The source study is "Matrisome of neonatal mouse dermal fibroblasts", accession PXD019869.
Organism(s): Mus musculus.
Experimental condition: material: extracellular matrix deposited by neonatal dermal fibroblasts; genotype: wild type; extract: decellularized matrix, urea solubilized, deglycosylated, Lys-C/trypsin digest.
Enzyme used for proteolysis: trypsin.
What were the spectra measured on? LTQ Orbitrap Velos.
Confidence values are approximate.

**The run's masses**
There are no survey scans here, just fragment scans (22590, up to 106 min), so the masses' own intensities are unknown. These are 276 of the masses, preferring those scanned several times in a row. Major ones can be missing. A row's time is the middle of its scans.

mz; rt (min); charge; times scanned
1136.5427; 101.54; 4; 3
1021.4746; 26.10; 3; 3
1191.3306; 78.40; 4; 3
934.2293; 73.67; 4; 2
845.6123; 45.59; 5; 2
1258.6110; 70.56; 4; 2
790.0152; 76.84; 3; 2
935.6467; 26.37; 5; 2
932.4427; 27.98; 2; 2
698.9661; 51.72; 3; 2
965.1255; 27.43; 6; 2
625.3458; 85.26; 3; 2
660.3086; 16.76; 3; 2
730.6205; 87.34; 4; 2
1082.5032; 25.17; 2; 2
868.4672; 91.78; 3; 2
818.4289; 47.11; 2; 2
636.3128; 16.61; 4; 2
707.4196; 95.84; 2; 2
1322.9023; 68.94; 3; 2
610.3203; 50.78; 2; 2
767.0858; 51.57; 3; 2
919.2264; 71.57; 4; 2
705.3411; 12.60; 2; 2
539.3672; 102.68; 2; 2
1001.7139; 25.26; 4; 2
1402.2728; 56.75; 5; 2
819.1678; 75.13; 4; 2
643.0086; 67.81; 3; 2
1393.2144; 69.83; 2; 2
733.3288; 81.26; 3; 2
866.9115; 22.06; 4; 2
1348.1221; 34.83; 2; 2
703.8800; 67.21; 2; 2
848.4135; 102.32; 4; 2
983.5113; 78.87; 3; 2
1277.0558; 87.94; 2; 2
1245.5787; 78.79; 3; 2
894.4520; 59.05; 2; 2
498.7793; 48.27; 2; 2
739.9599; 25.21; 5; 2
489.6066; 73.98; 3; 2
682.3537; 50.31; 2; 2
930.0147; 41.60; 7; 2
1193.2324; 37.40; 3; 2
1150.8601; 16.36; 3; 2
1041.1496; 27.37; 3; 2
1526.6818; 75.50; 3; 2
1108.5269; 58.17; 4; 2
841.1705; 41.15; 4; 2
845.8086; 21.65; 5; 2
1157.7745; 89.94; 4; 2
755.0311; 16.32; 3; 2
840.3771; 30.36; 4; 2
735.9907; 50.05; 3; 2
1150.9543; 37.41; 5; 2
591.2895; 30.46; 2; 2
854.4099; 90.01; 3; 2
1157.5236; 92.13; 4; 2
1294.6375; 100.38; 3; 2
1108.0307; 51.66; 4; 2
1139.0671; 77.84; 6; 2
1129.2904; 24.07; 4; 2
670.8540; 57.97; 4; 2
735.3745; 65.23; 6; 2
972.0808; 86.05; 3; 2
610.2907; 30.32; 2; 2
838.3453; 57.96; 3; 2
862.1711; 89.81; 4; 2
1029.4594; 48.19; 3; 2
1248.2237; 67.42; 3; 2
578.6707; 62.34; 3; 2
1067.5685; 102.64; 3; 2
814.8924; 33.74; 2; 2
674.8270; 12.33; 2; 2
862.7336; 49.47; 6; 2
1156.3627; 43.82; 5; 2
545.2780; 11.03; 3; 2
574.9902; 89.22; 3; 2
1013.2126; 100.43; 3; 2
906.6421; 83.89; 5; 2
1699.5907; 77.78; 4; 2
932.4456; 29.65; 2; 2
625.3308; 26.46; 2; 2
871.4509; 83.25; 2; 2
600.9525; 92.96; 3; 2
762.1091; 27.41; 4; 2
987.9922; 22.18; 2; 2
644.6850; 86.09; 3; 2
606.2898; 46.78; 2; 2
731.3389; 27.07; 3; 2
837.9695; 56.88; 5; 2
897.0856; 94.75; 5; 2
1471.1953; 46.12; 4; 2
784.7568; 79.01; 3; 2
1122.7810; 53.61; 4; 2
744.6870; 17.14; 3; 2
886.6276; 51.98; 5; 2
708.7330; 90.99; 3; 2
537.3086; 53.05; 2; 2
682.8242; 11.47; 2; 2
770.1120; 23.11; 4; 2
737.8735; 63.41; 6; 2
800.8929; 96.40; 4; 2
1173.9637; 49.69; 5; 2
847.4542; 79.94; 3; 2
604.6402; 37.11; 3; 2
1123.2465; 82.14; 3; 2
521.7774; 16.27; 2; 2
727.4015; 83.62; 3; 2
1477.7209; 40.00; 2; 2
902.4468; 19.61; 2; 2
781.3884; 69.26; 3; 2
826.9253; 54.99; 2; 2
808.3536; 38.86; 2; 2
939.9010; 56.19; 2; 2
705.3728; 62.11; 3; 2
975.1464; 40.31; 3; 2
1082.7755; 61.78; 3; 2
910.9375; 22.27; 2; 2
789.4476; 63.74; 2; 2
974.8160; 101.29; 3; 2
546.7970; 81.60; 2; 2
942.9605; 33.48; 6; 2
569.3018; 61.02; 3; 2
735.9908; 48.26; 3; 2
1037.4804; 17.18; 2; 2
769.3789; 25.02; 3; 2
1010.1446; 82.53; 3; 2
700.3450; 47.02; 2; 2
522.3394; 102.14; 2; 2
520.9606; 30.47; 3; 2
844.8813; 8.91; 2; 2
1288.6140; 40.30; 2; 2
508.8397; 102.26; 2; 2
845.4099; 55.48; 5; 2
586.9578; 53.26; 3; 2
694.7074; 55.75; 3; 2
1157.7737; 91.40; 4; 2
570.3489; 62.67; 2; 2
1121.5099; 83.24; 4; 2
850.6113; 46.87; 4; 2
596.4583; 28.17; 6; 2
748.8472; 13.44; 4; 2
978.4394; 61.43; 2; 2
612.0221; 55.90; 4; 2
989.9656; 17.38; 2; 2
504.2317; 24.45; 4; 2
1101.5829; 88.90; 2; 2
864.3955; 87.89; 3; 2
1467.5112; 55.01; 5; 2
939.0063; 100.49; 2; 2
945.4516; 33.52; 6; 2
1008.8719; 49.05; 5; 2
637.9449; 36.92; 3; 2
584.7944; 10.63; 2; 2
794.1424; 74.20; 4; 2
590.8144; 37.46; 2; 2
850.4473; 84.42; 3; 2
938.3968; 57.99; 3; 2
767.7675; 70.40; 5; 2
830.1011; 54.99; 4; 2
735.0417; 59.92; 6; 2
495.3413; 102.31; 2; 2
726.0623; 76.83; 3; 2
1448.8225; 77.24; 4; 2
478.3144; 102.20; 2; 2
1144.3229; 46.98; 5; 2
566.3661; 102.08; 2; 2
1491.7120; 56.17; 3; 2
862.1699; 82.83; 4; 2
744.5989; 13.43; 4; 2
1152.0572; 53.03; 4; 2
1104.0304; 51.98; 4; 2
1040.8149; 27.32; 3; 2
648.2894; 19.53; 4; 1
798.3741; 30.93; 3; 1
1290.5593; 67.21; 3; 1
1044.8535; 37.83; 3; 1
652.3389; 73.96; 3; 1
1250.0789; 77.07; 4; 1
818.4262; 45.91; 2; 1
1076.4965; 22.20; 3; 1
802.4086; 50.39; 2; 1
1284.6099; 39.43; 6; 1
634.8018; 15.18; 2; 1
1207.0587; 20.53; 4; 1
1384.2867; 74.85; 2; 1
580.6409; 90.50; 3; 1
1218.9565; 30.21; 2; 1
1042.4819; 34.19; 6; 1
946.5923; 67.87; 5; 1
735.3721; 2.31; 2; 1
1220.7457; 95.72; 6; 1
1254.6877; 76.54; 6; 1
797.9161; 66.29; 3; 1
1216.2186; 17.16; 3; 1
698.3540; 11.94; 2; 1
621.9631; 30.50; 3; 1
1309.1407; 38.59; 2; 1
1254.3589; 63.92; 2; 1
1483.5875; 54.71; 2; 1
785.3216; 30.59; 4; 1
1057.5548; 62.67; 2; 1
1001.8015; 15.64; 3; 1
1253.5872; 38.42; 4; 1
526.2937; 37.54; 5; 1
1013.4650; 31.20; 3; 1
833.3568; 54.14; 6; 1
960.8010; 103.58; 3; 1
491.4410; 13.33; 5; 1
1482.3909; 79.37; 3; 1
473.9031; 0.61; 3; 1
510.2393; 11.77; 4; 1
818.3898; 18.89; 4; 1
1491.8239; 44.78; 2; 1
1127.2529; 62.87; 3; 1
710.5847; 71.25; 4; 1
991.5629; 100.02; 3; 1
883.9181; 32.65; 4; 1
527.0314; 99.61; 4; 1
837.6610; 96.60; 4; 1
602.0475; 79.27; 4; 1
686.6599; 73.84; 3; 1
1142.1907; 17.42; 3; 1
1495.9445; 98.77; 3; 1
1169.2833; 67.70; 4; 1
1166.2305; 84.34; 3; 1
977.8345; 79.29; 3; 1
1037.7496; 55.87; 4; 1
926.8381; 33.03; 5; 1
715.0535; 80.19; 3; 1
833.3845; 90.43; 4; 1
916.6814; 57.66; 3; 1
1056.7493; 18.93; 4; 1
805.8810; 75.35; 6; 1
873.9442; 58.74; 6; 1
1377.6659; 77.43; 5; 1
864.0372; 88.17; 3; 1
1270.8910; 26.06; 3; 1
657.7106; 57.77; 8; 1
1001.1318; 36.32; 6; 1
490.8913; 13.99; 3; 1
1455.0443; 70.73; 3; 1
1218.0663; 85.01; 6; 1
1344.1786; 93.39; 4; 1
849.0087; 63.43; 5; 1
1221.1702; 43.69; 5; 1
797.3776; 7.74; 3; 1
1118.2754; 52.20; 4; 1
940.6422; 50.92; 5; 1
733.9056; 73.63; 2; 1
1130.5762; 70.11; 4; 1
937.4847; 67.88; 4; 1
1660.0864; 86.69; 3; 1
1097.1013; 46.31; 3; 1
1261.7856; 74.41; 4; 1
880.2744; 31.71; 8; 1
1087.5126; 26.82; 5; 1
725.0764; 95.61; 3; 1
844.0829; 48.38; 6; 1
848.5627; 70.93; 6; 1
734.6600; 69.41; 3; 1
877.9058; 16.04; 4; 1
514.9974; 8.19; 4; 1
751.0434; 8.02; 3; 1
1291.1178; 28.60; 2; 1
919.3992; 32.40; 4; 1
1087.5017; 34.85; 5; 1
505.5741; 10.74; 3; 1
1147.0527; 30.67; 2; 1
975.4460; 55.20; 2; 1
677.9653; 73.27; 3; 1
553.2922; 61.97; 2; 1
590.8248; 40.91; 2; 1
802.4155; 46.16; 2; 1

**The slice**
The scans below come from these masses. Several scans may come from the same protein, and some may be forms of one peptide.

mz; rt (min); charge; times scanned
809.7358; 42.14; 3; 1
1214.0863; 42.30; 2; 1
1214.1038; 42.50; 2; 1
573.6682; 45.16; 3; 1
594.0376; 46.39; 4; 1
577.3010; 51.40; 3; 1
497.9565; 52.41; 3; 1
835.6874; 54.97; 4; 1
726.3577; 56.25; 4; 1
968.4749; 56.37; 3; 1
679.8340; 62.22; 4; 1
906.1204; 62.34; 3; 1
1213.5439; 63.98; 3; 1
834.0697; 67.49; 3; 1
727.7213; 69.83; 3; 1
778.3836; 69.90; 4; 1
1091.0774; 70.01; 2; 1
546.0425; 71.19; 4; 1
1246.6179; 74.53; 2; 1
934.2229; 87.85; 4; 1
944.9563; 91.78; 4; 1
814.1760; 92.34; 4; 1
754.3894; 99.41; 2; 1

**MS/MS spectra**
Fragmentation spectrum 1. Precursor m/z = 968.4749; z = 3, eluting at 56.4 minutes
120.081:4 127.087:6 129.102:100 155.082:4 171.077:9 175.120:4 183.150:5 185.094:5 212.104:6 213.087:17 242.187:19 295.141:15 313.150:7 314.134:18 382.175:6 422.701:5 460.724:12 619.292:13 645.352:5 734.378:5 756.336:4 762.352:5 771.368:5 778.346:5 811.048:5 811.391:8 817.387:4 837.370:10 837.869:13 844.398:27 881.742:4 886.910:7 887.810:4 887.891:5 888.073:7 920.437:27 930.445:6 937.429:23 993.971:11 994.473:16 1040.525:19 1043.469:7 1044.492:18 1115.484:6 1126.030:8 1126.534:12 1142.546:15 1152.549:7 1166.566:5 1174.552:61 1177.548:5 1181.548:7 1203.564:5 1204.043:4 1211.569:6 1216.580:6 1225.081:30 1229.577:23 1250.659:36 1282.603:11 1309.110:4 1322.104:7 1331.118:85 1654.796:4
Peak assignments: y24^2 = 1331.118 | y21^2 = 1174.552 | y22^2 = 1225.081 | y9 = 920.437 | y17^2 = 937.429 | b2 = 242.187 | y19^2 = 1044.492 | int. PDT = 314.134 | int. PD = 213.087 | y18^2 13C = 994.473 | y15^2 13C = 837.869 | y20^2 13C = 1126.534 | y9^2 = 460.724 | y18^2 = 993.971 | y23^2 = 1282.603 | y15^2 = 837.370 | y20^2 = 1126.030 | y16^2 = 886.910 | y24-H2O^2 = 1322.104 | y25^3 = 930.445 | y22-NH3^2 = 1216.580 | b22-NH3^2 = 1211.569 | y11-NH3 = 1115.484 | y7 = 734.378 | int. PD-CO = 185.094 | y1 = 175.120
Possible peptides:
1. LKPDTPYTITVYSQYPDGEGGRMTGR with an M+1 precursor: 99%

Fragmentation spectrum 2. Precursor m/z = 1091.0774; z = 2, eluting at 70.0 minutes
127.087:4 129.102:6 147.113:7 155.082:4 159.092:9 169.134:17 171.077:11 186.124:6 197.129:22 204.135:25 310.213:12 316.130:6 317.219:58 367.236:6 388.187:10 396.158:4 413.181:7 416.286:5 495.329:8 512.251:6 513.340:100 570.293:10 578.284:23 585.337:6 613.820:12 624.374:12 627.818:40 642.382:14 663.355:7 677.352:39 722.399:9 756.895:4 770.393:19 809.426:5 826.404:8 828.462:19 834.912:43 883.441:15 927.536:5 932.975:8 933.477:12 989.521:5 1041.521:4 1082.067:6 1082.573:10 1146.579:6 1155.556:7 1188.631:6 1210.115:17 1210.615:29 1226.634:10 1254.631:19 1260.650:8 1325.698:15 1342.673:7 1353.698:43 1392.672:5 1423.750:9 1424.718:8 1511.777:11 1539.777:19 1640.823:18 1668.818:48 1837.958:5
Peak assignments: y5 = 513.340 | y3 = 317.219 | b14 = 1668.818 | b14^2 = 834.912 | b12 = 1353.698 | b11^2 = 627.818 | b12^2 = 677.352 | y2 = 204.135 | b10^2 = 578.284 | int. PV = 197.129 | b11 = 1254.631 | y7 = 828.462 | b13 = 1539.777 | b13^2 = 770.393 | a14 = 1640.823 | int. PV-CO = 169.134 | a12 = 1325.698 | b15^2 = 883.441 | y6 = 642.382 | b16^2 13C = 933.477 | int. PVL = 310.213 | y6-H2O = 624.374 | a13 = 1511.777 | prec-NH3^2 = 1082.573 | a11 = 1226.634 | b6 = 722.399 | imm W = 159.092 | b16^2 = 932.975 | b14-NH3^2 = 826.404 | int. WEP = 413.181 | b10 = 1155.556 | y1 = 147.113 | b5 = 585.337 | int. PVLG = 367.236 | y1-H2O = 129.102 | y2-H2O = 186.124 | prec-H2O^2 = 1082.067 | int. VWEP = 512.251 | int. WE = 316.130 | y4 = 416.286 | y8 = 927.536 | b7 = 809.426 | b17^2 = 989.521 | b9 = 1041.521
Possible peptides:
1. LRDVTHSTMNVVWEPVLGK: 99%

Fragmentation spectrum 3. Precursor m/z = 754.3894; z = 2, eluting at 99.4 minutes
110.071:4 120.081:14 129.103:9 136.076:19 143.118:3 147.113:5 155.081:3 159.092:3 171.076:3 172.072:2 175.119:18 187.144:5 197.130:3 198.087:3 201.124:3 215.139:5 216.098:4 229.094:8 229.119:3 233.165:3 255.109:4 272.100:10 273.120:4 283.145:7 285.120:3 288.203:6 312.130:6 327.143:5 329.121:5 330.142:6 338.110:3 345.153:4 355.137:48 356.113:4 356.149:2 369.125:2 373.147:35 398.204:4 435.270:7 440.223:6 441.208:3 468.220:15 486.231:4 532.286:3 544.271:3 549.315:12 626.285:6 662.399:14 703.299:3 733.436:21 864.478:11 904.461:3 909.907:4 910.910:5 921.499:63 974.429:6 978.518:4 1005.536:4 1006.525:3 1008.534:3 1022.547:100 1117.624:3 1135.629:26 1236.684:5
Peak assignments: y9 = 1022.547 | y8 = 921.499 | b4-H2O = 355.137 | b4 = 373.147 | y10 = 1135.629 | y6 = 733.436 | y1 = 175.119 | b5-H2O = 468.220 | imm F = 120.081 | y5 = 662.399 | y4 = 549.315 | y7 = 864.478 | b3 = 272.100 | y3 = 435.270 | y2 = 288.203 | b7-H2O = 626.285 | y11 = 1236.684 | int. TL-CO = 187.144 | int. TL = 215.139 | b5 = 486.231 | int. GNT-H2O = 255.109 | int. NT = 216.098 | a4 = 345.153 | int. GNT = 273.120 | int. NT-H2O = 198.087 | y10-H2O = 1117.624 | y4-NH3 = 532.286 | int. TL-H2O = 197.130 | int. GN = 172.072
Possible peptides:
1. (carb)-GGNTLTGMALNFIR: 85%

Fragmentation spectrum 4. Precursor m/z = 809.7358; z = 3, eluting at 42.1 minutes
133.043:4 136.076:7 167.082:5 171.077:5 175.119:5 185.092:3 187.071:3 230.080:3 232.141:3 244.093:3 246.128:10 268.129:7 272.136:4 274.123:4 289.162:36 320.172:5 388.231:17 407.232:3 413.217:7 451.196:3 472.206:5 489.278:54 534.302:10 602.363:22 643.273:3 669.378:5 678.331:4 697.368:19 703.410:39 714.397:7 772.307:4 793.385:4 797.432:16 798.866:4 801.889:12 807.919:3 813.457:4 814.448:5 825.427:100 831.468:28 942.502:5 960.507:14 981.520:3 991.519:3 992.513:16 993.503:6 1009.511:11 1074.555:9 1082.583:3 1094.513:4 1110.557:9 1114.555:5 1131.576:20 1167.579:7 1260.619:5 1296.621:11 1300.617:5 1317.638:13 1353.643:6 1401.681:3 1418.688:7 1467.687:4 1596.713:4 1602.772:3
Peak assignments: b6 = 825.427 | y5 = 489.278 | y7 = 703.410 | y3 = 289.162 | y8 = 831.468 | y6 = 602.363 | y11 = 1131.576 | b5 = 697.368 | y4 = 388.231 | a6 = 797.432 | y9 = 960.507 | y13 = 1317.638 | y16^2 = 801.889 | b11 = 1296.621 | b8 = 1009.511 | b4 = 534.302 | b9 = 1110.557 | y10 = 1074.555 | y14 = 1418.688 | b6^2 = 413.217 | imm Y = 136.076 | b10 = 1167.579 | b12 = 1353.643 | y9-H2O = 942.502 | int. PSTGE = 472.206 | b2 = 320.172 | y8-NH3 = 814.448 | y11-NH3 = 1114.555 | int. PS-H2O = 167.082 | y12 = 1260.619 | y13-NH3 = 1300.617 | y1 = 175.119 | b13 = 1467.687 | y3-NH3 = 272.136 | y8-H2O = 813.457 | b14^2 = 798.866 | a8 = 981.520 | y16 = 1602.772 | int. PS = 185.092 | int. GE = 187.071 | y8-H2O^2 = 407.232 | y2 = 232.141 | int. NE = 244.093
Possible peptides:
1. YRITYQPSTGEGNEQTITVGGR: 99%

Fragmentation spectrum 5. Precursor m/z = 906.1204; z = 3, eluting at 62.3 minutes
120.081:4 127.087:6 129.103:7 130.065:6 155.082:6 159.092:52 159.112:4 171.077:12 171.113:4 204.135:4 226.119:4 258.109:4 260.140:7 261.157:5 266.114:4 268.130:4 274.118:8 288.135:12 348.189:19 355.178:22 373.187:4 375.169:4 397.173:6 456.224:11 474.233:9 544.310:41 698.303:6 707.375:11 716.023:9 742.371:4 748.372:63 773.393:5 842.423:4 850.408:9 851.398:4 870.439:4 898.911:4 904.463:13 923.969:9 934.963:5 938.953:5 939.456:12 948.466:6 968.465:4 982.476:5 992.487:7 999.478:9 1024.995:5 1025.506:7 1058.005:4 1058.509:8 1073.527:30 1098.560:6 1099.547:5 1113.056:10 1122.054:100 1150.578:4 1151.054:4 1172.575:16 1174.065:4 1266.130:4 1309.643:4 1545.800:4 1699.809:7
Peak assignments: y20^2 = 1122.054 | imm W = 159.092 | y6 = 544.310 | y19^2 = 1073.527 | b3-H2O = 355.178 | y4 = 348.189 | y21^2 = 1172.575 | int. WT = 288.135 | y7 = 707.375 | b4-H2O = 456.224 | y20-H2O^2 = 1113.056 | b16^2 = 923.969 | y9 = 999.478 | b4 = 474.233 | int. SW = 274.118 | y1-H2O = 129.103 | int. WT-CO = 260.140 | int. PPSD = 397.173 | y10 = 1098.560 | y18^2 = 1024.995 | y3 = 261.157 | y8 = 870.439 | int. SWT = 375.169 | b3 = 373.187 | a2 = 159.112 | y2 = 204.135 | y13 = 1545.800
Possible peptides:
1. VSWTPPSDSVDRYKVEYYPVSGGK: 90%

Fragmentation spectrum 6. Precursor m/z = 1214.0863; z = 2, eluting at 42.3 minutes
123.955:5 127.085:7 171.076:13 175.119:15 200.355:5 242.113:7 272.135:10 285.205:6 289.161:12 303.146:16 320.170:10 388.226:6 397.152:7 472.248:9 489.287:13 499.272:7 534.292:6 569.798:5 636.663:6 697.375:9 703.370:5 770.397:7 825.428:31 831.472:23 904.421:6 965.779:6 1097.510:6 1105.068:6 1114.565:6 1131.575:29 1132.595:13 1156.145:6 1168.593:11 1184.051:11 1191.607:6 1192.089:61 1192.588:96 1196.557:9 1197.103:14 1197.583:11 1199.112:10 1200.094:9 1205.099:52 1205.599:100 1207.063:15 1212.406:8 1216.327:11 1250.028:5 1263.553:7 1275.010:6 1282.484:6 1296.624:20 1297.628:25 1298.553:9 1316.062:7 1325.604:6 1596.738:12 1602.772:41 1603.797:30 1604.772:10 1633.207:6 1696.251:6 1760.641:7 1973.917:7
The same neutral mass as scan 4, in a different charge state and at about the same time. Recurring here: scan 4's b11, y1, y3, y4, y5, y8, y11 and y16.
Peak assignments: prec-NH3^2 = 1205.599 | prec-H2O^2 = 1205.099 | y16 = 1602.772 | b6 = 825.428 | y11 = 1131.575 | b11 13C = 1297.628 | y8 = 831.472 | b11 = 1296.624 | b2-NH3 = 303.146 | y1 = 175.119 | y5 = 489.287 | y3 = 289.161 | b14 = 1596.738 | y3-NH3 = 272.135 | b2 = 320.170 | y5-NH3 = 472.248 | b5 = 697.375 | b16-H2O^2 = 904.421 | y11-NH3 = 1114.565 | y4 = 388.226
Possible peptides:
1. YRITYQPSTGEGNEQTITVGGR: 90%

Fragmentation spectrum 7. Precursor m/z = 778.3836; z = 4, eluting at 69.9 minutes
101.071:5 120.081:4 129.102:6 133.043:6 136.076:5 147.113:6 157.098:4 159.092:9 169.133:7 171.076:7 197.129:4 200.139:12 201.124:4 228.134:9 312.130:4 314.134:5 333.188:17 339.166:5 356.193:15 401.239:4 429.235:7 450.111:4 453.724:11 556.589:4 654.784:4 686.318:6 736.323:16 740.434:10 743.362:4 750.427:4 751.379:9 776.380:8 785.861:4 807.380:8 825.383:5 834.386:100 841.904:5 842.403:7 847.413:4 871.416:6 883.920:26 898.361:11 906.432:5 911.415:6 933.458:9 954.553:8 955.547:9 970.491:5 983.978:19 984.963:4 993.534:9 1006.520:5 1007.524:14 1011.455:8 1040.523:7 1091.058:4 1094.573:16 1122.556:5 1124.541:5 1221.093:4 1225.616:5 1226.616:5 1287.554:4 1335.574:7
Peak assignments: y16^2 = 834.386 | y17^2 = 883.920 | y19^2 = 983.978 | y3 = 333.188 | y14^2 = 736.323 | b3 = 356.193 | a2 = 200.139 | y9^2 = 453.724 | b2 = 228.134 | y18^2 = 933.458 | int. VP-CO = 169.133 | y20^2 = 1040.523 | b8-H2O = 911.415 | y9 = 906.432 | imm Q = 101.071 | int. PDT = 314.134 | imm Y = 136.076 | b3-NH3 = 339.166 | b11-H2O = 1226.616 | y16-H2O^2 = 825.383 | y23^2 = 1221.093 | int. VP = 197.129 | int. TV = 201.124 | y13^2 = 654.784 | y16^3 = 556.589 | y15^2 = 785.861 | y21^2 = 1091.058
Possible peptides:
1. NLQPDTPYTITVVPVYTEGDGGRTSDTGR with an M+1 precursor: 99%

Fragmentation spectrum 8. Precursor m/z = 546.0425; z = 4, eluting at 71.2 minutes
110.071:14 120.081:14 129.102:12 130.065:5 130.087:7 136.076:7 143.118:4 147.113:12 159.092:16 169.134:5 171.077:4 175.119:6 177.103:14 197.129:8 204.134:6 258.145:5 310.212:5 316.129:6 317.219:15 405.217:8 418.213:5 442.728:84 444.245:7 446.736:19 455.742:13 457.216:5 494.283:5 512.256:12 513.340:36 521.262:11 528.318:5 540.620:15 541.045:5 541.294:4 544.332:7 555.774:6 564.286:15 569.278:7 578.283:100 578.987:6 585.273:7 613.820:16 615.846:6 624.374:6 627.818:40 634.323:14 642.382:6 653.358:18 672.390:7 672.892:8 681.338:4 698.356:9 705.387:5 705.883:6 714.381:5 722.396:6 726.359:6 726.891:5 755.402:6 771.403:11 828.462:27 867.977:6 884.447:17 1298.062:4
Same neutral mass as scan 2, in a different charge state. Shared peaks include scan 2's b10^2, b11^2, y1, y2, y3, y5, y6 and y7.
Peak assignments: b10^2 = 578.283 | b11^2 = 627.818 | y5 = 513.340 | y7 = 828.462 | b8-H2O^2 = 446.736 | imm W = 159.092 | y3 = 317.219 | imm H = 110.071 | b8^2 = 455.742 | b9-H2O^2 = 512.256 | y1-H2O = 129.102 | y1 = 147.113 | b9^2 = 521.262 | int. PV = 197.129 | b7^2 = 405.217 | b10-H2O^2 = 569.278 | y1-NH3 = 130.087 | y6-H2O = 624.374 | int. WE = 316.129 | y2 = 204.134 | b6 = 722.396 | y6 = 642.382 | int. PVL = 310.212 | int. PV-CO = 169.134
Possible peptides:
1. LRDVTHSTMNVVWEPVLGK: 99%

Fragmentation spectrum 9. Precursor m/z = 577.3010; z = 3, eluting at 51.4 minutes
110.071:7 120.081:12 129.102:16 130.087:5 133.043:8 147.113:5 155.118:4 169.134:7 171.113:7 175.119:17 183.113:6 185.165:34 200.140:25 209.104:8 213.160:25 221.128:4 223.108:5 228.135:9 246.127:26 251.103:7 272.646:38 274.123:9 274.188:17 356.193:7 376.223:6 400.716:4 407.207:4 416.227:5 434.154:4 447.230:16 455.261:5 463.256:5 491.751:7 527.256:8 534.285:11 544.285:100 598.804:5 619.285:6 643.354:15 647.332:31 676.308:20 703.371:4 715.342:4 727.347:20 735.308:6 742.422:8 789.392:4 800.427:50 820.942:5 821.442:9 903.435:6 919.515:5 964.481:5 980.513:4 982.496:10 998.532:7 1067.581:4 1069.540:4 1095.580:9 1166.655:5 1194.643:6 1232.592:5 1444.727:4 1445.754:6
Peak assignments: y7 = 800.427 | a2 = 200.140 | y2 = 274.188 | y1 = 175.119 | b2 = 228.135 | b3 = 356.193 | y9 = 998.532 | b4 = 455.261 | y9-H2O = 980.513 | y7^2 = 400.716 | b6-NH3 = 715.342 | y6 = 703.371
Possible peptides:
1. NIQVYNPTPNSLDVR: 99%

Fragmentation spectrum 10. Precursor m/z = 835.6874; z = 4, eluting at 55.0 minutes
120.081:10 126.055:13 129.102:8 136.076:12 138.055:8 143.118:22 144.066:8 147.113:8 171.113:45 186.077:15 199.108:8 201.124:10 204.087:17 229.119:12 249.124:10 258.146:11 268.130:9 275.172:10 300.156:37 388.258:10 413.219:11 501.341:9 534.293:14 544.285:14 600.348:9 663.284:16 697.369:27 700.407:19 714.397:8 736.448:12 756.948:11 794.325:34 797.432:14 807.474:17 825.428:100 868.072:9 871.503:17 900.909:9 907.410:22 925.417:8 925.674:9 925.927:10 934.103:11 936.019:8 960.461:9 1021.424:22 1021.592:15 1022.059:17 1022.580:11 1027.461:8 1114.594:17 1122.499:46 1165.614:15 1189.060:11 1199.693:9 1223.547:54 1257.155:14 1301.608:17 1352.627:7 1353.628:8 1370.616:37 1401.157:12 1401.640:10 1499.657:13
Peak assignments: b6 = 825.428 | b5 = 697.369 | y13^2 = 700.407 | y16^2 = 871.503 | y15^2 = 807.474 | y21^2 = 1114.594 | y24^2 = 1257.155 | a6 = 797.432 | imm Y = 136.076 | b6^2 = 413.219 | y2-NH3 = 258.146 | y14^2 = 756.948 | y3 = 388.258 | y2 = 275.172 | y11^2 = 600.348 | y11 = 1199.693 | y4 = 501.341 | y17^2 = 936.019 | y1-H2O = 129.102 | y1 = 147.113
Possible peptides:
1. YRITYQPSTGEGNEQTITVGGRQNSVLLQK with an M+2 precursor: 98%

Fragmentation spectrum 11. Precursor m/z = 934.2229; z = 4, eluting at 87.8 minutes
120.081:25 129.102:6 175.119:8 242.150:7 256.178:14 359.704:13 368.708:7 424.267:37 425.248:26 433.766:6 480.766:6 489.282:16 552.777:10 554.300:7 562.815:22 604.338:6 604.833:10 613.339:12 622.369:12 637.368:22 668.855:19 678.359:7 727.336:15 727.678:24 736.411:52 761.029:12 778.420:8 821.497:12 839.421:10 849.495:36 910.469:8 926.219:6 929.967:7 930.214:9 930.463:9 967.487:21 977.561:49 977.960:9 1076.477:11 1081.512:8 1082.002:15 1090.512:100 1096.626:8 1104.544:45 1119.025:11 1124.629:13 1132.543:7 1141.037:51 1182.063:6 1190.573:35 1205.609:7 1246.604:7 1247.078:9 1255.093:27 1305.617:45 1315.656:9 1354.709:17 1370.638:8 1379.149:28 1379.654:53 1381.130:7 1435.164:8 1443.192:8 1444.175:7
Peak assignments: y19^2 = 1090.512 | y24^2 13C = 1379.654 | b7 = 736.411 | y20^2 = 1141.037 | b9 = 977.561 | y10 = 1104.544 | y23^2 = 1305.617 | b4 = 424.267 | b8 = 849.495 | y21^2 = 1190.573 | y24^2 = 1379.149 | y22^2 = 1255.093 | b8^2 = 425.248 | b2-NH3^2 = 120.081 | y5 = 637.368 | b10^2 = 562.815 | y9 = 967.487 | b12-H2O^2 = 668.855 | b12 = 1354.709 | b9^2 = 489.282 | y19-NH3^2 = 1082.002 | b2 = 256.178 | b10 = 1124.629 | b7-H2O^2 = 359.704 | b11^2 = 613.339 | b6 = 622.369 | y20^3 = 761.029 | a8 = 821.497 | y7 = 839.421 | y10^2 = 552.777 | prec-NH3^4 13C = 930.214 | prec-NH3^4 13C2 = 930.463 | b23^2 = 1315.656 | y1 = 175.119 | y19-H2O^2 = 1081.512 | y24-NH3^2 = 1370.638 | y25^2 = 1443.192 | y8 = 910.469 | a10 = 1096.626 | b7^2 = 368.708 | b10-NH3^2 = 554.300 | int. LQ = 242.150 | prec-NH3^4 = 929.967 | b9-NH3^2 = 480.766 | b11-H2O^2 = 604.338 | y21-NH3^2 = 1182.063
Possible peptides:
1. RVPAPTNLQFTEVTPESFRGTWDHGASDVSLYR: 90%

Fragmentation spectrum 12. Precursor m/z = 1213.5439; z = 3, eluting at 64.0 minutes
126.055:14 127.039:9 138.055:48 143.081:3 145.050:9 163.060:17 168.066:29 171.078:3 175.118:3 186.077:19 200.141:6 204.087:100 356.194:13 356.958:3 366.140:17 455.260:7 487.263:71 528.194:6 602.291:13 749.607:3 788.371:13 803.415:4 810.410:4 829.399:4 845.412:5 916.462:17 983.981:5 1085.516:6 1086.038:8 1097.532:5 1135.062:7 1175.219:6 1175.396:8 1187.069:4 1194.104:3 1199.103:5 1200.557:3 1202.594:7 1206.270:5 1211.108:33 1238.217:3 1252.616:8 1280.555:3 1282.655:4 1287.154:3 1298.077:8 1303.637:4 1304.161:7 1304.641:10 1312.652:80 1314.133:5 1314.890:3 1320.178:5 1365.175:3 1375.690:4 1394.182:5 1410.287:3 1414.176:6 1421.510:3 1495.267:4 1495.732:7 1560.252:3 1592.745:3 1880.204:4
Peak assignments: oxonium HexNAc = 204.087 | Y1^2 = 1312.652 | y5 = 487.263 | oxonium HexNAc fragment = 138.055 | Y0^2 = 1211.108 | oxonium HexNAc-2H2O = 168.066 | oxonium HexNAc-H2O = 186.077 | y8 = 916.462 | oxonium HexHexNAc = 366.140 | b3 = 356.194 | y7 = 788.371 | y6 = 602.291 | b4 = 455.260 | Y2^2 = 1414.176 | oxonium Hex2HexNAc = 528.194 | a2 = 200.141 | y18^2 = 983.981 | y20^2 = 1097.532 | b7 = 803.415 | y1 = 175.118
Possible peptides:
1. NLQVYN(HexNAc2Hex5)ATSNSLTVKWDPASGR with an M+1 precursor: 90%

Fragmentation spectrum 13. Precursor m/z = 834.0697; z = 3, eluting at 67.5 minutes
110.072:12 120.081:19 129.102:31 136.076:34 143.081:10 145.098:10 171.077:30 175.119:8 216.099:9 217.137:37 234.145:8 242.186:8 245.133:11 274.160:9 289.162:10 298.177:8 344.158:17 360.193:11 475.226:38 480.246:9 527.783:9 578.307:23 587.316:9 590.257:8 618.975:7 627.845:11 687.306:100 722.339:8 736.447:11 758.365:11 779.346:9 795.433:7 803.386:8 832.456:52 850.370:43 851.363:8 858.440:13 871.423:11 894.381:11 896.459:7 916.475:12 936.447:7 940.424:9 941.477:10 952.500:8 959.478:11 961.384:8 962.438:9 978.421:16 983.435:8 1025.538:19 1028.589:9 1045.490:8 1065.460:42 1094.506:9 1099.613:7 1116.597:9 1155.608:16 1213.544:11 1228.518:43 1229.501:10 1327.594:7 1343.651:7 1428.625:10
Peak assignments: y7 = 687.306 | y8 = 850.370 | y11 = 1228.518 | y10 = 1065.460 | y5 = 475.226 | imm Y = 136.076 | a1 = 129.102 | b10-H2O^2 = 578.307 | y7^2 = 344.158 | b10-H2O = 1155.608 | y9 = 978.421 | b7 = 858.440 | b8 = 959.478 | b11-H2O^2 = 627.845 | b8-H2O = 941.477 | y3 = 289.162 | y13 = 1428.625 | b10^2 = 587.316 | b8^2 = 480.246 | b9-H2O^2 = 527.783 | int. SQ = 216.099 | y1 = 175.119 | y6 = 590.257 | y12 = 1327.594
Possible peptides:
1. (carb)-LKPDTPYTITVYSQYPDGEGGR: 50%

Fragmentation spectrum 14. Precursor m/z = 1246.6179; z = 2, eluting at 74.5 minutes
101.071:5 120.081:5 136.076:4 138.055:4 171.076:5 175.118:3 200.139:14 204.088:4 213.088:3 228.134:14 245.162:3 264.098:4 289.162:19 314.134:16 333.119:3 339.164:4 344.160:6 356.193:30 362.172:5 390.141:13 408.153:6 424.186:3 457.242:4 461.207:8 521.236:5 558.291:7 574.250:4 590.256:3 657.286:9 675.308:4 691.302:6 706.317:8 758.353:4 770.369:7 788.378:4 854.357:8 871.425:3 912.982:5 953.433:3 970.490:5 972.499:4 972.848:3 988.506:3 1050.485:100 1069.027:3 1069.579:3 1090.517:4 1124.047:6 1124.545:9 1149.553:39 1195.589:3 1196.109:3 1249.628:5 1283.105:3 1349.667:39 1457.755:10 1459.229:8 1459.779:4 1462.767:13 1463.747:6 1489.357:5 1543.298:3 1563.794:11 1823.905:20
Peak assignments: y10 = 1050.485 | y13 = 1349.667 | y11 = 1149.553 | b3 = 356.193 | y17 = 1823.905 | y3 = 289.162 | int. PDT = 314.134 | a2 = 200.139 | b2 = 228.134 | y14 = 1462.767 | y15 = 1563.794 | y21-NH3^2 = 1124.545 | y5 = 461.207 | y8 = 854.357 | int. TPY-H2O = 344.160 | y7 = 691.302 | y21-H2O^2 = 1124.047 | int. TPY = 362.172 | imm Q = 101.071 | imm Y = 136.076 | b3-NH3 = 339.164 | int. PDTPY = 574.250 | y1 = 175.118 | y20^2 = 1069.027 | y6 = 590.256 | int. PD = 213.088 | y9 = 953.433
Possible peptides:
1. NLQPDTPYTITVVPVYTEGDGGR: 99%

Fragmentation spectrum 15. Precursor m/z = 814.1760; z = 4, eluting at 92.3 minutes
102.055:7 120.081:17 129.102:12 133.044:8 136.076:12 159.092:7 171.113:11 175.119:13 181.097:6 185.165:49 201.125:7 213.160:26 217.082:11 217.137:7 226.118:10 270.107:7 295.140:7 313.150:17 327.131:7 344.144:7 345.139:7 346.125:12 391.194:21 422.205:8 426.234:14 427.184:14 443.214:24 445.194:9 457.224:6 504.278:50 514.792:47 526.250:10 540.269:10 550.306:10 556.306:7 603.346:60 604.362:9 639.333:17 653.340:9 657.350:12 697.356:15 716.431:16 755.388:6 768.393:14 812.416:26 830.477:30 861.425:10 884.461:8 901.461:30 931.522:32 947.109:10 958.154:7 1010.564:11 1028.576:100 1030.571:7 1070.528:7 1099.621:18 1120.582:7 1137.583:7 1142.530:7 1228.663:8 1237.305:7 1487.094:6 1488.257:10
Peak assignments: y9 = 1028.576 | y5 = 603.346 | y4 = 504.278 | a2 = 185.165 | y9^2 = 514.792 | y8 = 931.522 | y7 = 830.477 | b2 = 213.160 | b4 = 443.214 | y3 = 391.194 | y10 = 1099.621 | int. PTN = 313.150 | b6-H2O = 639.333 | y6 = 716.431 | int. PTNL = 426.234 | y1 = 175.119 | b6 = 657.350 | int. SE = 217.082 | y9-H2O = 1010.564 | y10^2 = 550.306 | int. DDLT = 445.194 | imm C(cam) = 133.044 | y11 = 1228.663 | int. GPGD = 327.131 | int. DDL = 344.144 | int. PGD = 270.107 | int. PTN-H2O = 295.140 | imm E = 102.055 | int. IS = 201.125
Possible peptides:
1. IVDDLTINLC(cam)NSVKGPGDLEAPTNLVISER with an M+1 precursor: 90%
2. IVDDLTINLC(cam)N(deam)SVKGPGDLEAPTNLVISER: 5%
The 1 Da shift has two readings: isotope or deamidation.

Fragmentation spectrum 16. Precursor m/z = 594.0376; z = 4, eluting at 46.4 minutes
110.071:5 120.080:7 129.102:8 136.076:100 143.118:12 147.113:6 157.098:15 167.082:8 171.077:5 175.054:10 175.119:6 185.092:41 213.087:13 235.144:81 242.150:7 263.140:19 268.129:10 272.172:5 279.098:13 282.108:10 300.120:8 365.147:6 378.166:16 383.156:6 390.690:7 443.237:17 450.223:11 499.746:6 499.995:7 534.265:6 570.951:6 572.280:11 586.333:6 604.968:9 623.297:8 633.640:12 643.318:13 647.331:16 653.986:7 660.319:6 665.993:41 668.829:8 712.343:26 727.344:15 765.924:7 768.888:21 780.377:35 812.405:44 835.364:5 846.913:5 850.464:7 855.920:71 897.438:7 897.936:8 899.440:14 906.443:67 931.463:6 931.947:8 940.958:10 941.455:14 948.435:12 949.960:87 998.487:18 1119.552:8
Peak assignments: imm Y = 136.076 | y17^2 = 949.960 | a2 = 235.144 | y15^2 = 855.920 | y16^2 = 906.443 | y14^2 = 812.405 | y18^3 = 665.993 | int. PS = 185.092 | y7 = 780.377 | y12^2 = 712.343 | y13^2 = 768.888 | b2 = 263.140 | y18^2 = 998.487 | y4 = 443.237 | b3 = 378.166 | int. PS-CO = 157.098 | y17-NH3^2 = 941.455 | int. YD = 279.098 | int. DP = 213.087 | y6 = 643.318 | y17^3 = 633.640 | y5 = 572.280 | int. DPS-H2O = 282.108 | y17-H2O^2 = 940.958 | int. DPS = 300.120 | y11^2 = 668.829 | int. PS-H2O = 167.082 | y16-NH3^2 = 897.936 | y18^4 13C = 499.995 | y7^2 = 390.690 | y16-H2O^2 = 897.438 | y1 = 175.119 | y15^3 = 570.951 | y11-NH3^2 = 660.319 | y18^4 = 499.746 | imm H = 110.071 | y2 = 272.172 | y15-H2O^2 = 846.913
Possible peptides:
1. VYDPSTSSLSVRWDHAEGNPR: 99%

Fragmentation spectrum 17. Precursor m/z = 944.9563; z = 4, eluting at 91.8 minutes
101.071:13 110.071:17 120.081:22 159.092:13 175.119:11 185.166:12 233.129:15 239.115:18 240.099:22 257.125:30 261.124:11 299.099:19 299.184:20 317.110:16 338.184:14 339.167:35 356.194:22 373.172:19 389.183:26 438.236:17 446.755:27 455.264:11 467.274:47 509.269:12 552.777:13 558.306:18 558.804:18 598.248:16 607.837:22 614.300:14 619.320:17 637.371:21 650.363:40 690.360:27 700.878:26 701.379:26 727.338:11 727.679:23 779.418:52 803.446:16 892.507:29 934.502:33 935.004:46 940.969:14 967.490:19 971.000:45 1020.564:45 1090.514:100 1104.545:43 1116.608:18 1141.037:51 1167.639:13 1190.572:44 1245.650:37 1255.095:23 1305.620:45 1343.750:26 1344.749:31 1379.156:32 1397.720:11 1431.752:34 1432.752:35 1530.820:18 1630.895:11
Peak assignments: y19^2 = 1090.514 | b7 = 779.418 | y20^2 = 1141.037 | b4 = 467.274 | y23^2 = 1305.620 | b9 = 1020.564 | y21^2 = 1190.572 | y10 = 1104.545 | y24^2 = 1379.156 | b8 = 892.507 | b8^2 = 446.755 | b12-H2O^2 = 690.360 | y19^3 13C = 727.679 | y22^2 = 1255.095 | imm F = 120.081 | int. NLQ = 356.194 | y5 = 637.371 | b2 = 299.184 | int. ASDV = 373.172 | y9 = 967.490 | imm H = 110.071 | y2 = 338.184 | imm Q = 101.071 | imm W = 159.092 | b10 = 1167.639 | y10^2 = 552.777 | y19^3 = 727.338 | b12 = 1397.720 | y1 = 175.119
Possible peptides:
1. (carb)-RVPAPTNLQFTEVTPESFRGTWDHGASDVSLYR: 35%

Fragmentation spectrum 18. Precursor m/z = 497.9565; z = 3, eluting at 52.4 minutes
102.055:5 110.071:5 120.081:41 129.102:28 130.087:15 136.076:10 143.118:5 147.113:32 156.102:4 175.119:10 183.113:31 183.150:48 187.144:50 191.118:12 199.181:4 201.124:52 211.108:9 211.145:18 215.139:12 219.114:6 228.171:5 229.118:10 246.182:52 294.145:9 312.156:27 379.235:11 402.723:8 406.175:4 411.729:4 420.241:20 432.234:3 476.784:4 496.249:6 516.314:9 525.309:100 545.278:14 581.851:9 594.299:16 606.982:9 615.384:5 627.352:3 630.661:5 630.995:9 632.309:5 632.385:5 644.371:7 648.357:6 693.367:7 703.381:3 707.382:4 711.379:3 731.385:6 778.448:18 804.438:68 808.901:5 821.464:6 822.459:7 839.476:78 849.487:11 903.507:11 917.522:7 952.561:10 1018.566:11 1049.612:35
Peak assignments: y9^2 = 525.309 | y7 = 839.476 | a2 = 201.124 | y2 = 246.182 | int. TL-CO = 187.144 | int. LP-CO = 183.150 | y9 = 1049.612 | y1 = 147.113 | y1-H2O = 129.102 | b3-H2O = 312.156 | y7^2 = 420.241 | int. LP = 211.145 | int. PRPQD = 594.299 | y1-NH3 = 130.087 | int. TL = 215.139 | b2 = 229.118 | y8 = 952.561 | y10^2 = 581.851 | b2-H2O = 211.108 | int. PRPQDV = 693.367 | y7-H2O = 821.464 | a1 = 102.055 | y2-H2O = 228.171 | y8^2 = 476.784 | y7-NH3^2 = 411.729
Possible peptides:
1. EVTLPLPRPQDVK: 99%

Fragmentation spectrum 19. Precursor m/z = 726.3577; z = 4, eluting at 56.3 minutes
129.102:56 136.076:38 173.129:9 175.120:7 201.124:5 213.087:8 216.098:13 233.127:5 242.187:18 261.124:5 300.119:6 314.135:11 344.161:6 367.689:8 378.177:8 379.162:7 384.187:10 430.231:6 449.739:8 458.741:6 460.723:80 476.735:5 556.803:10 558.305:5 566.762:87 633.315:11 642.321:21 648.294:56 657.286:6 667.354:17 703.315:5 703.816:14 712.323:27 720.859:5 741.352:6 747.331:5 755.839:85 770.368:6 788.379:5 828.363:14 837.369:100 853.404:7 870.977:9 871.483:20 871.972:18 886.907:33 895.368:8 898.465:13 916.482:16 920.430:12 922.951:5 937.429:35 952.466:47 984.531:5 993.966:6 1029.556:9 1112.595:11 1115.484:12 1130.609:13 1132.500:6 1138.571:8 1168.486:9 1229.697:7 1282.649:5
Peak assignments: y15^2 = 837.369 | y11^2 = 566.762 | y14^2 = 755.839 | y9^2 = 460.723 | y12^2 = 648.294 | imm Y = 136.076 | y17^2 = 937.429 | y16^2 = 886.907 | y13^2 = 712.323 | b2 = 242.187 | b8 = 916.482 | y13-NH3^2 = 703.816 | y15-H2O^2 = 828.363 | int. SQ = 216.098 | b8-H2O = 898.465 | b10 = 1130.609 | y11-NH3 = 1115.484 | y9 = 920.430 | int. PDT = 314.135 | b10-H2O = 1112.595 | b10-H2O^2 = 556.803 | int. TV-CO = 173.129 | b9 = 1029.556 | int. PD = 213.087 | y7^2 = 367.689 | y11^3 = 378.177 | b8-H2O^2 = 449.739 | y1 = 175.120 | int. YSQ = 379.162 | b8^2 = 458.741 | y11 = 1132.500 | y18^2 = 993.966 | int. TV = 201.124 | y13-H2O^2 = 703.315 | int. PY = 261.124 | y14-NH3^2 = 747.331 | int. PY-CO = 233.127
Possible peptides:
1. LKPDTPYTITVYSQYPDGEGGRMTGR: 90%

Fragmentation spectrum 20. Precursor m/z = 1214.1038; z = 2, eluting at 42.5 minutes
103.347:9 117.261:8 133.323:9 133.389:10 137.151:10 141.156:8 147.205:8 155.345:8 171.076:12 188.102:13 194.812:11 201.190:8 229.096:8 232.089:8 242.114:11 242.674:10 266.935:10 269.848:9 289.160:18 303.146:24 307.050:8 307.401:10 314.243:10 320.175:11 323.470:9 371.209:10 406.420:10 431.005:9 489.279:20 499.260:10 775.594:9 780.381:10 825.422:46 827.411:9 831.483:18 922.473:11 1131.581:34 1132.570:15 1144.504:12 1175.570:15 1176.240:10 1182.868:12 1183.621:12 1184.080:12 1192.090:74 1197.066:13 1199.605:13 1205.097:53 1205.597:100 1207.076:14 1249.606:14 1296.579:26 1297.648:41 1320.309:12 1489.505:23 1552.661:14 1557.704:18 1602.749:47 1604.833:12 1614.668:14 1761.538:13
Same neutral mass as scan 4, at another charge and at about the same time. Shared peaks include that scan's b2, b6, y3, y5, y8, y11 and y16.
Peak assignments: prec-NH3^2 = 1205.597 | prec-H2O^2 = 1205.097 | y16 = 1602.749 | b6 = 825.422 | y11 = 1131.581 | b2-NH3 = 303.146 | y5 = 489.279 | y3 = 289.160 | y8 = 831.483 | y21^2 = 1132.570 | b7 = 922.473 | b2 = 320.175 | y4-NH3 = 371.209
Possible peptides:
1. YRITYQPSTGEGNEQTITVGGR: 90%

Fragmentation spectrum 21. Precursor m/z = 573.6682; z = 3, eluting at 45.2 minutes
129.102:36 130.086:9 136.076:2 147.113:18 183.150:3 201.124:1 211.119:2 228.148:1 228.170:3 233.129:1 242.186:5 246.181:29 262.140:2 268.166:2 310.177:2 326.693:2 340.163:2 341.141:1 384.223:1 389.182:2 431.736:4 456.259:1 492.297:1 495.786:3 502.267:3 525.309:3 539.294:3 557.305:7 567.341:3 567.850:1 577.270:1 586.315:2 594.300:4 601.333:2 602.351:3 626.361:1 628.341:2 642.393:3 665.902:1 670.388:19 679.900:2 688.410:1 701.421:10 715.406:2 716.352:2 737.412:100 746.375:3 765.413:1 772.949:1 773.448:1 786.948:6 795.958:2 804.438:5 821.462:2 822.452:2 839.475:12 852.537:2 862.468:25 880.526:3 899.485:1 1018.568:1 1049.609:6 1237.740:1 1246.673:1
Against scan 18, the neutral mass is about 227.14 Da heavier. Recurring here: scan 18's y1, y2, y7, y9 and y9^2. Shifted by that mass: scan 18's b2 to 456.259 (b4 here).
Peak assignments: b13^2 = 737.412 | y1-H2O = 129.102 | y2 = 246.181 | b6 = 670.388 | y1 = 147.113 | y7 = 839.475 | y1-NH3 = 130.086 | b5 = 557.305 | b14^2 = 786.948 | y9 = 1049.609 | int. PRPQD = 594.300 | a6 = 642.393 | b5-H2O = 539.294 | y9^2 = 525.309 | b8 = 880.526 | y2-H2O = 228.170 | b10^2 = 567.341 | b2-NH3 = 211.119 | y7-NH3 = 822.452 | y5 = 586.315 | b12^2 = 679.900 | b6-H2O^2 = 326.693 | b3-NH3 = 340.163 | y7-H2O = 821.462 | b7^2 = 384.223 | int. VT = 201.124 | b4 = 456.259 | b2 = 228.148
Possible peptides:
1. AREVTLPLPRPQDVK: 99%

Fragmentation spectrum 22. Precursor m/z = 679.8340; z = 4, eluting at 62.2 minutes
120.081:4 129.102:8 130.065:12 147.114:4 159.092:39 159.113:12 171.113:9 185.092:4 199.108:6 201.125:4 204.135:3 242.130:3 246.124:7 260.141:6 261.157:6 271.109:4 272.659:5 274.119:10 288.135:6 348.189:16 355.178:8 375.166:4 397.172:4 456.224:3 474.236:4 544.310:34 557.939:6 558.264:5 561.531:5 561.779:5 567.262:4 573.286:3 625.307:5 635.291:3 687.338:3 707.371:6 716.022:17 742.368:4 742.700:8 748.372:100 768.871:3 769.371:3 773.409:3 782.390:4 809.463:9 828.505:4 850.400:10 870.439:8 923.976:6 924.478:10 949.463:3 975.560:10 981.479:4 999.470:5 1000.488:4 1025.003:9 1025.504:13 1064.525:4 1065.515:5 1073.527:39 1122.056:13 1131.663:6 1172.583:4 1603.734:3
Same neutral mass as scan 5, in a different charge state and at about the same time. Recurring here: scan 5's y4, y6, y7, y8, y18^2, y19^2, y20^2 and y21^2.
Peak assignments: y20^3 = 748.372 | imm W = 159.092 | y19^2 = 1073.527 | y6 = 544.310 | y19^3 = 716.022 | y4 = 348.189 | y18^2 13C = 1025.504 | y20^2 = 1122.056 | a2 = 159.113 | int. SW = 274.119 | y16^2 13C = 924.478 | y18^2 = 1025.003 | int. TP-CO = 171.113 | y1-H2O = 129.102 | b3-H2O = 355.178 | y8 = 870.439 | int. SW-CO = 246.124 | y16^2 = 923.976 | y7 = 707.371 | y3 = 261.157 | int. WT = 288.135 | int. WT-CO = 260.141 | int. TP = 199.108 | y6^2 = 272.659 | y1 = 147.114 | b4 = 474.236 | int. PPSD = 397.172 | y19-H2O^2 = 1064.525 | int. PS = 185.092 | y21^2 = 1172.583 | y17^2 = 981.479 | int. SWT = 375.166 | b4-H2O = 456.224 | y2 = 204.135 | b15^3 = 573.286 | y13^2 = 773.409
Possible peptides:
1. VSWTPPSDSVDRYKVEYYPVSGGK: 99%

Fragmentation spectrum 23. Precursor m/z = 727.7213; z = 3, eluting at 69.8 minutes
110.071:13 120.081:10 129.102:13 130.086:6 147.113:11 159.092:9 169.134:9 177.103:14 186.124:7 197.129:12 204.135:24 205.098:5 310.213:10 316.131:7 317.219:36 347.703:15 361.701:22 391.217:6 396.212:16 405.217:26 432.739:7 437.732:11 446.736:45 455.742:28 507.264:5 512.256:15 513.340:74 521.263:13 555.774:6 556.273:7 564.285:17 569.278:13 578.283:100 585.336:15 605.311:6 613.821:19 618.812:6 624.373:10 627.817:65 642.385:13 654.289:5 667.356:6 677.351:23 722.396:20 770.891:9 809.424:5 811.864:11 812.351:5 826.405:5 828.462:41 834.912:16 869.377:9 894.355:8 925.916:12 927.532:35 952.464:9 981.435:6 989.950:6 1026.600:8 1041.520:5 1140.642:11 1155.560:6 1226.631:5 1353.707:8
Same neutral mass as scan 8, in a different charge state. Shared peaks include scan 8's b10^2, b11^2, y1, y2, y3, y5, y6 and y7.
Peak assignments: b10^2 = 578.283 | y5 = 513.340 | b11^2 = 627.817 | b8-H2O^2 = 446.736 | y7 = 828.462 | y3 = 317.219 | y8 = 927.532 | b8^2 = 455.742 | b7^2 = 405.217 | y2 = 204.135 | b12^2 = 677.351 | b6^2 = 361.701 | b6 = 722.396 | b14^2 = 834.912 | b7-H2O^2 = 396.212 | b9-H2O^2 = 512.256 | b5 = 585.336 | b10-H2O^2 = 569.278 | y6 = 642.385 | b9^2 = 521.263 | imm H = 110.071 | y1-H2O = 129.102 | int. PV = 197.129 | y1 = 147.113 | y10 = 1140.642 | y6-H2O = 624.373 | int. PVL = 310.213 | imm W = 159.092 | int. PV-CO = 169.134 | y9 = 1026.600 | b12 = 1353.707 | y2-H2O = 186.124 | int. WE = 316.131 | y1-NH3 = 130.086 | b10 = 1155.560 | b11-H2O^2 = 618.812 | b14-NH3^2 = 826.405 | b7 = 809.424 | b9 = 1041.520
Possible peptides:
1. LRDVTHSTMNVVWEPVLGK: 99%

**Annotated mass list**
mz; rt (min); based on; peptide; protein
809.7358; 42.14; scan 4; YRITYQPSTGEGNEQTITVGGR; Col12a1
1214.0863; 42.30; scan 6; YRITYQPSTGEGNEQTITVGGR; Col12a1
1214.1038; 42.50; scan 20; YRITYQPSTGEGNEQTITVGGR; Col12a1
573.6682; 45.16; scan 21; AREVTLPLPRPQDVK; Col12a1
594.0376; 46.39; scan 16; VYDPSTSSLSVRWDHAEGNPR; Col12a1
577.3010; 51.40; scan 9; NIQVYNPTPNSLDVR; Col12a1
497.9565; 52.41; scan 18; EVTLPLPRPQDVK; Col12a1
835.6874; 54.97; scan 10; YRITYQPSTGEGNEQTITVGGRQNSVLLQK with an M+2 precursor; Col12a1
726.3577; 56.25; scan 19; LKPDTPYTITVYSQYPDGEGGRMTGR; Col12a1
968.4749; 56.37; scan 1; LKPDTPYTITVYSQYPDGEGGRMTGR with an M+1 precursor; Col12a1
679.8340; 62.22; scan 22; VSWTPPSDSVDRYKVEYYPVSGGK; Col12a1
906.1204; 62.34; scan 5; VSWTPPSDSVDRYKVEYYPVSGGK; Col12a1
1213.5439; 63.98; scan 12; NLQVYN(HexNAc2Hex5)ATSNSLTVKWDPASGR with an M+1 precursor; Col12a1
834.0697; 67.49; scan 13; (carb)-LKPDTPYTITVYSQYPDGEGGR (only a guess); Col12a1, if the peptide is right
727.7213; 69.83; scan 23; LRDVTHSTMNVVWEPVLGK; Col12a1
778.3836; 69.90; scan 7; NLQPDTPYTITVVPVYTEGDGGRTSDTGR with an M+1 precursor; Col12a1
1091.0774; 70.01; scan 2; LRDVTHSTMNVVWEPVLGK; Col12a1
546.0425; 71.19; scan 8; LRDVTHSTMNVVWEPVLGK; Col12a1
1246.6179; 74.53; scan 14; NLQPDTPYTITVVPVYTEGDGGR; Col12a1
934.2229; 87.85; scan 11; RVPAPTNLQFTEVTPESFRGTWDHGASDVSLYR; Col12a1
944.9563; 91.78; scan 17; (carb)-RVPAPTNLQFTEVTPESFRGTWDHGASDVSLYR (only a guess); Col12a1, if the peptide is right
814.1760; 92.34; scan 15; IVDDLTINLC(cam)NSVKGPGDLEAPTNLVISER with an M+1 precursor; Col12a1
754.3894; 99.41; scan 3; (carb)-GGNTLTGMALNFIR; Col12a1

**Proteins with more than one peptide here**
- Scans 1, 2, 3, 4, 5, 6, 7, 8, 9, 10, 11, 12, 14, 15, 16, 18, 19, 20, 21, 22 and 23: 15 peptides of Collagen alpha-1(XII) chain (Col12a1, Q60847). These scans cover residues 1273-1286, 1367-1396, 1403-1426, 1559-1592, 1654-1686, 1760-1781, 1785-1840, 1854-1874, 1904-1932 and 1941-1955 of its 3120 residues. Scans 13 and 17 may belong here too.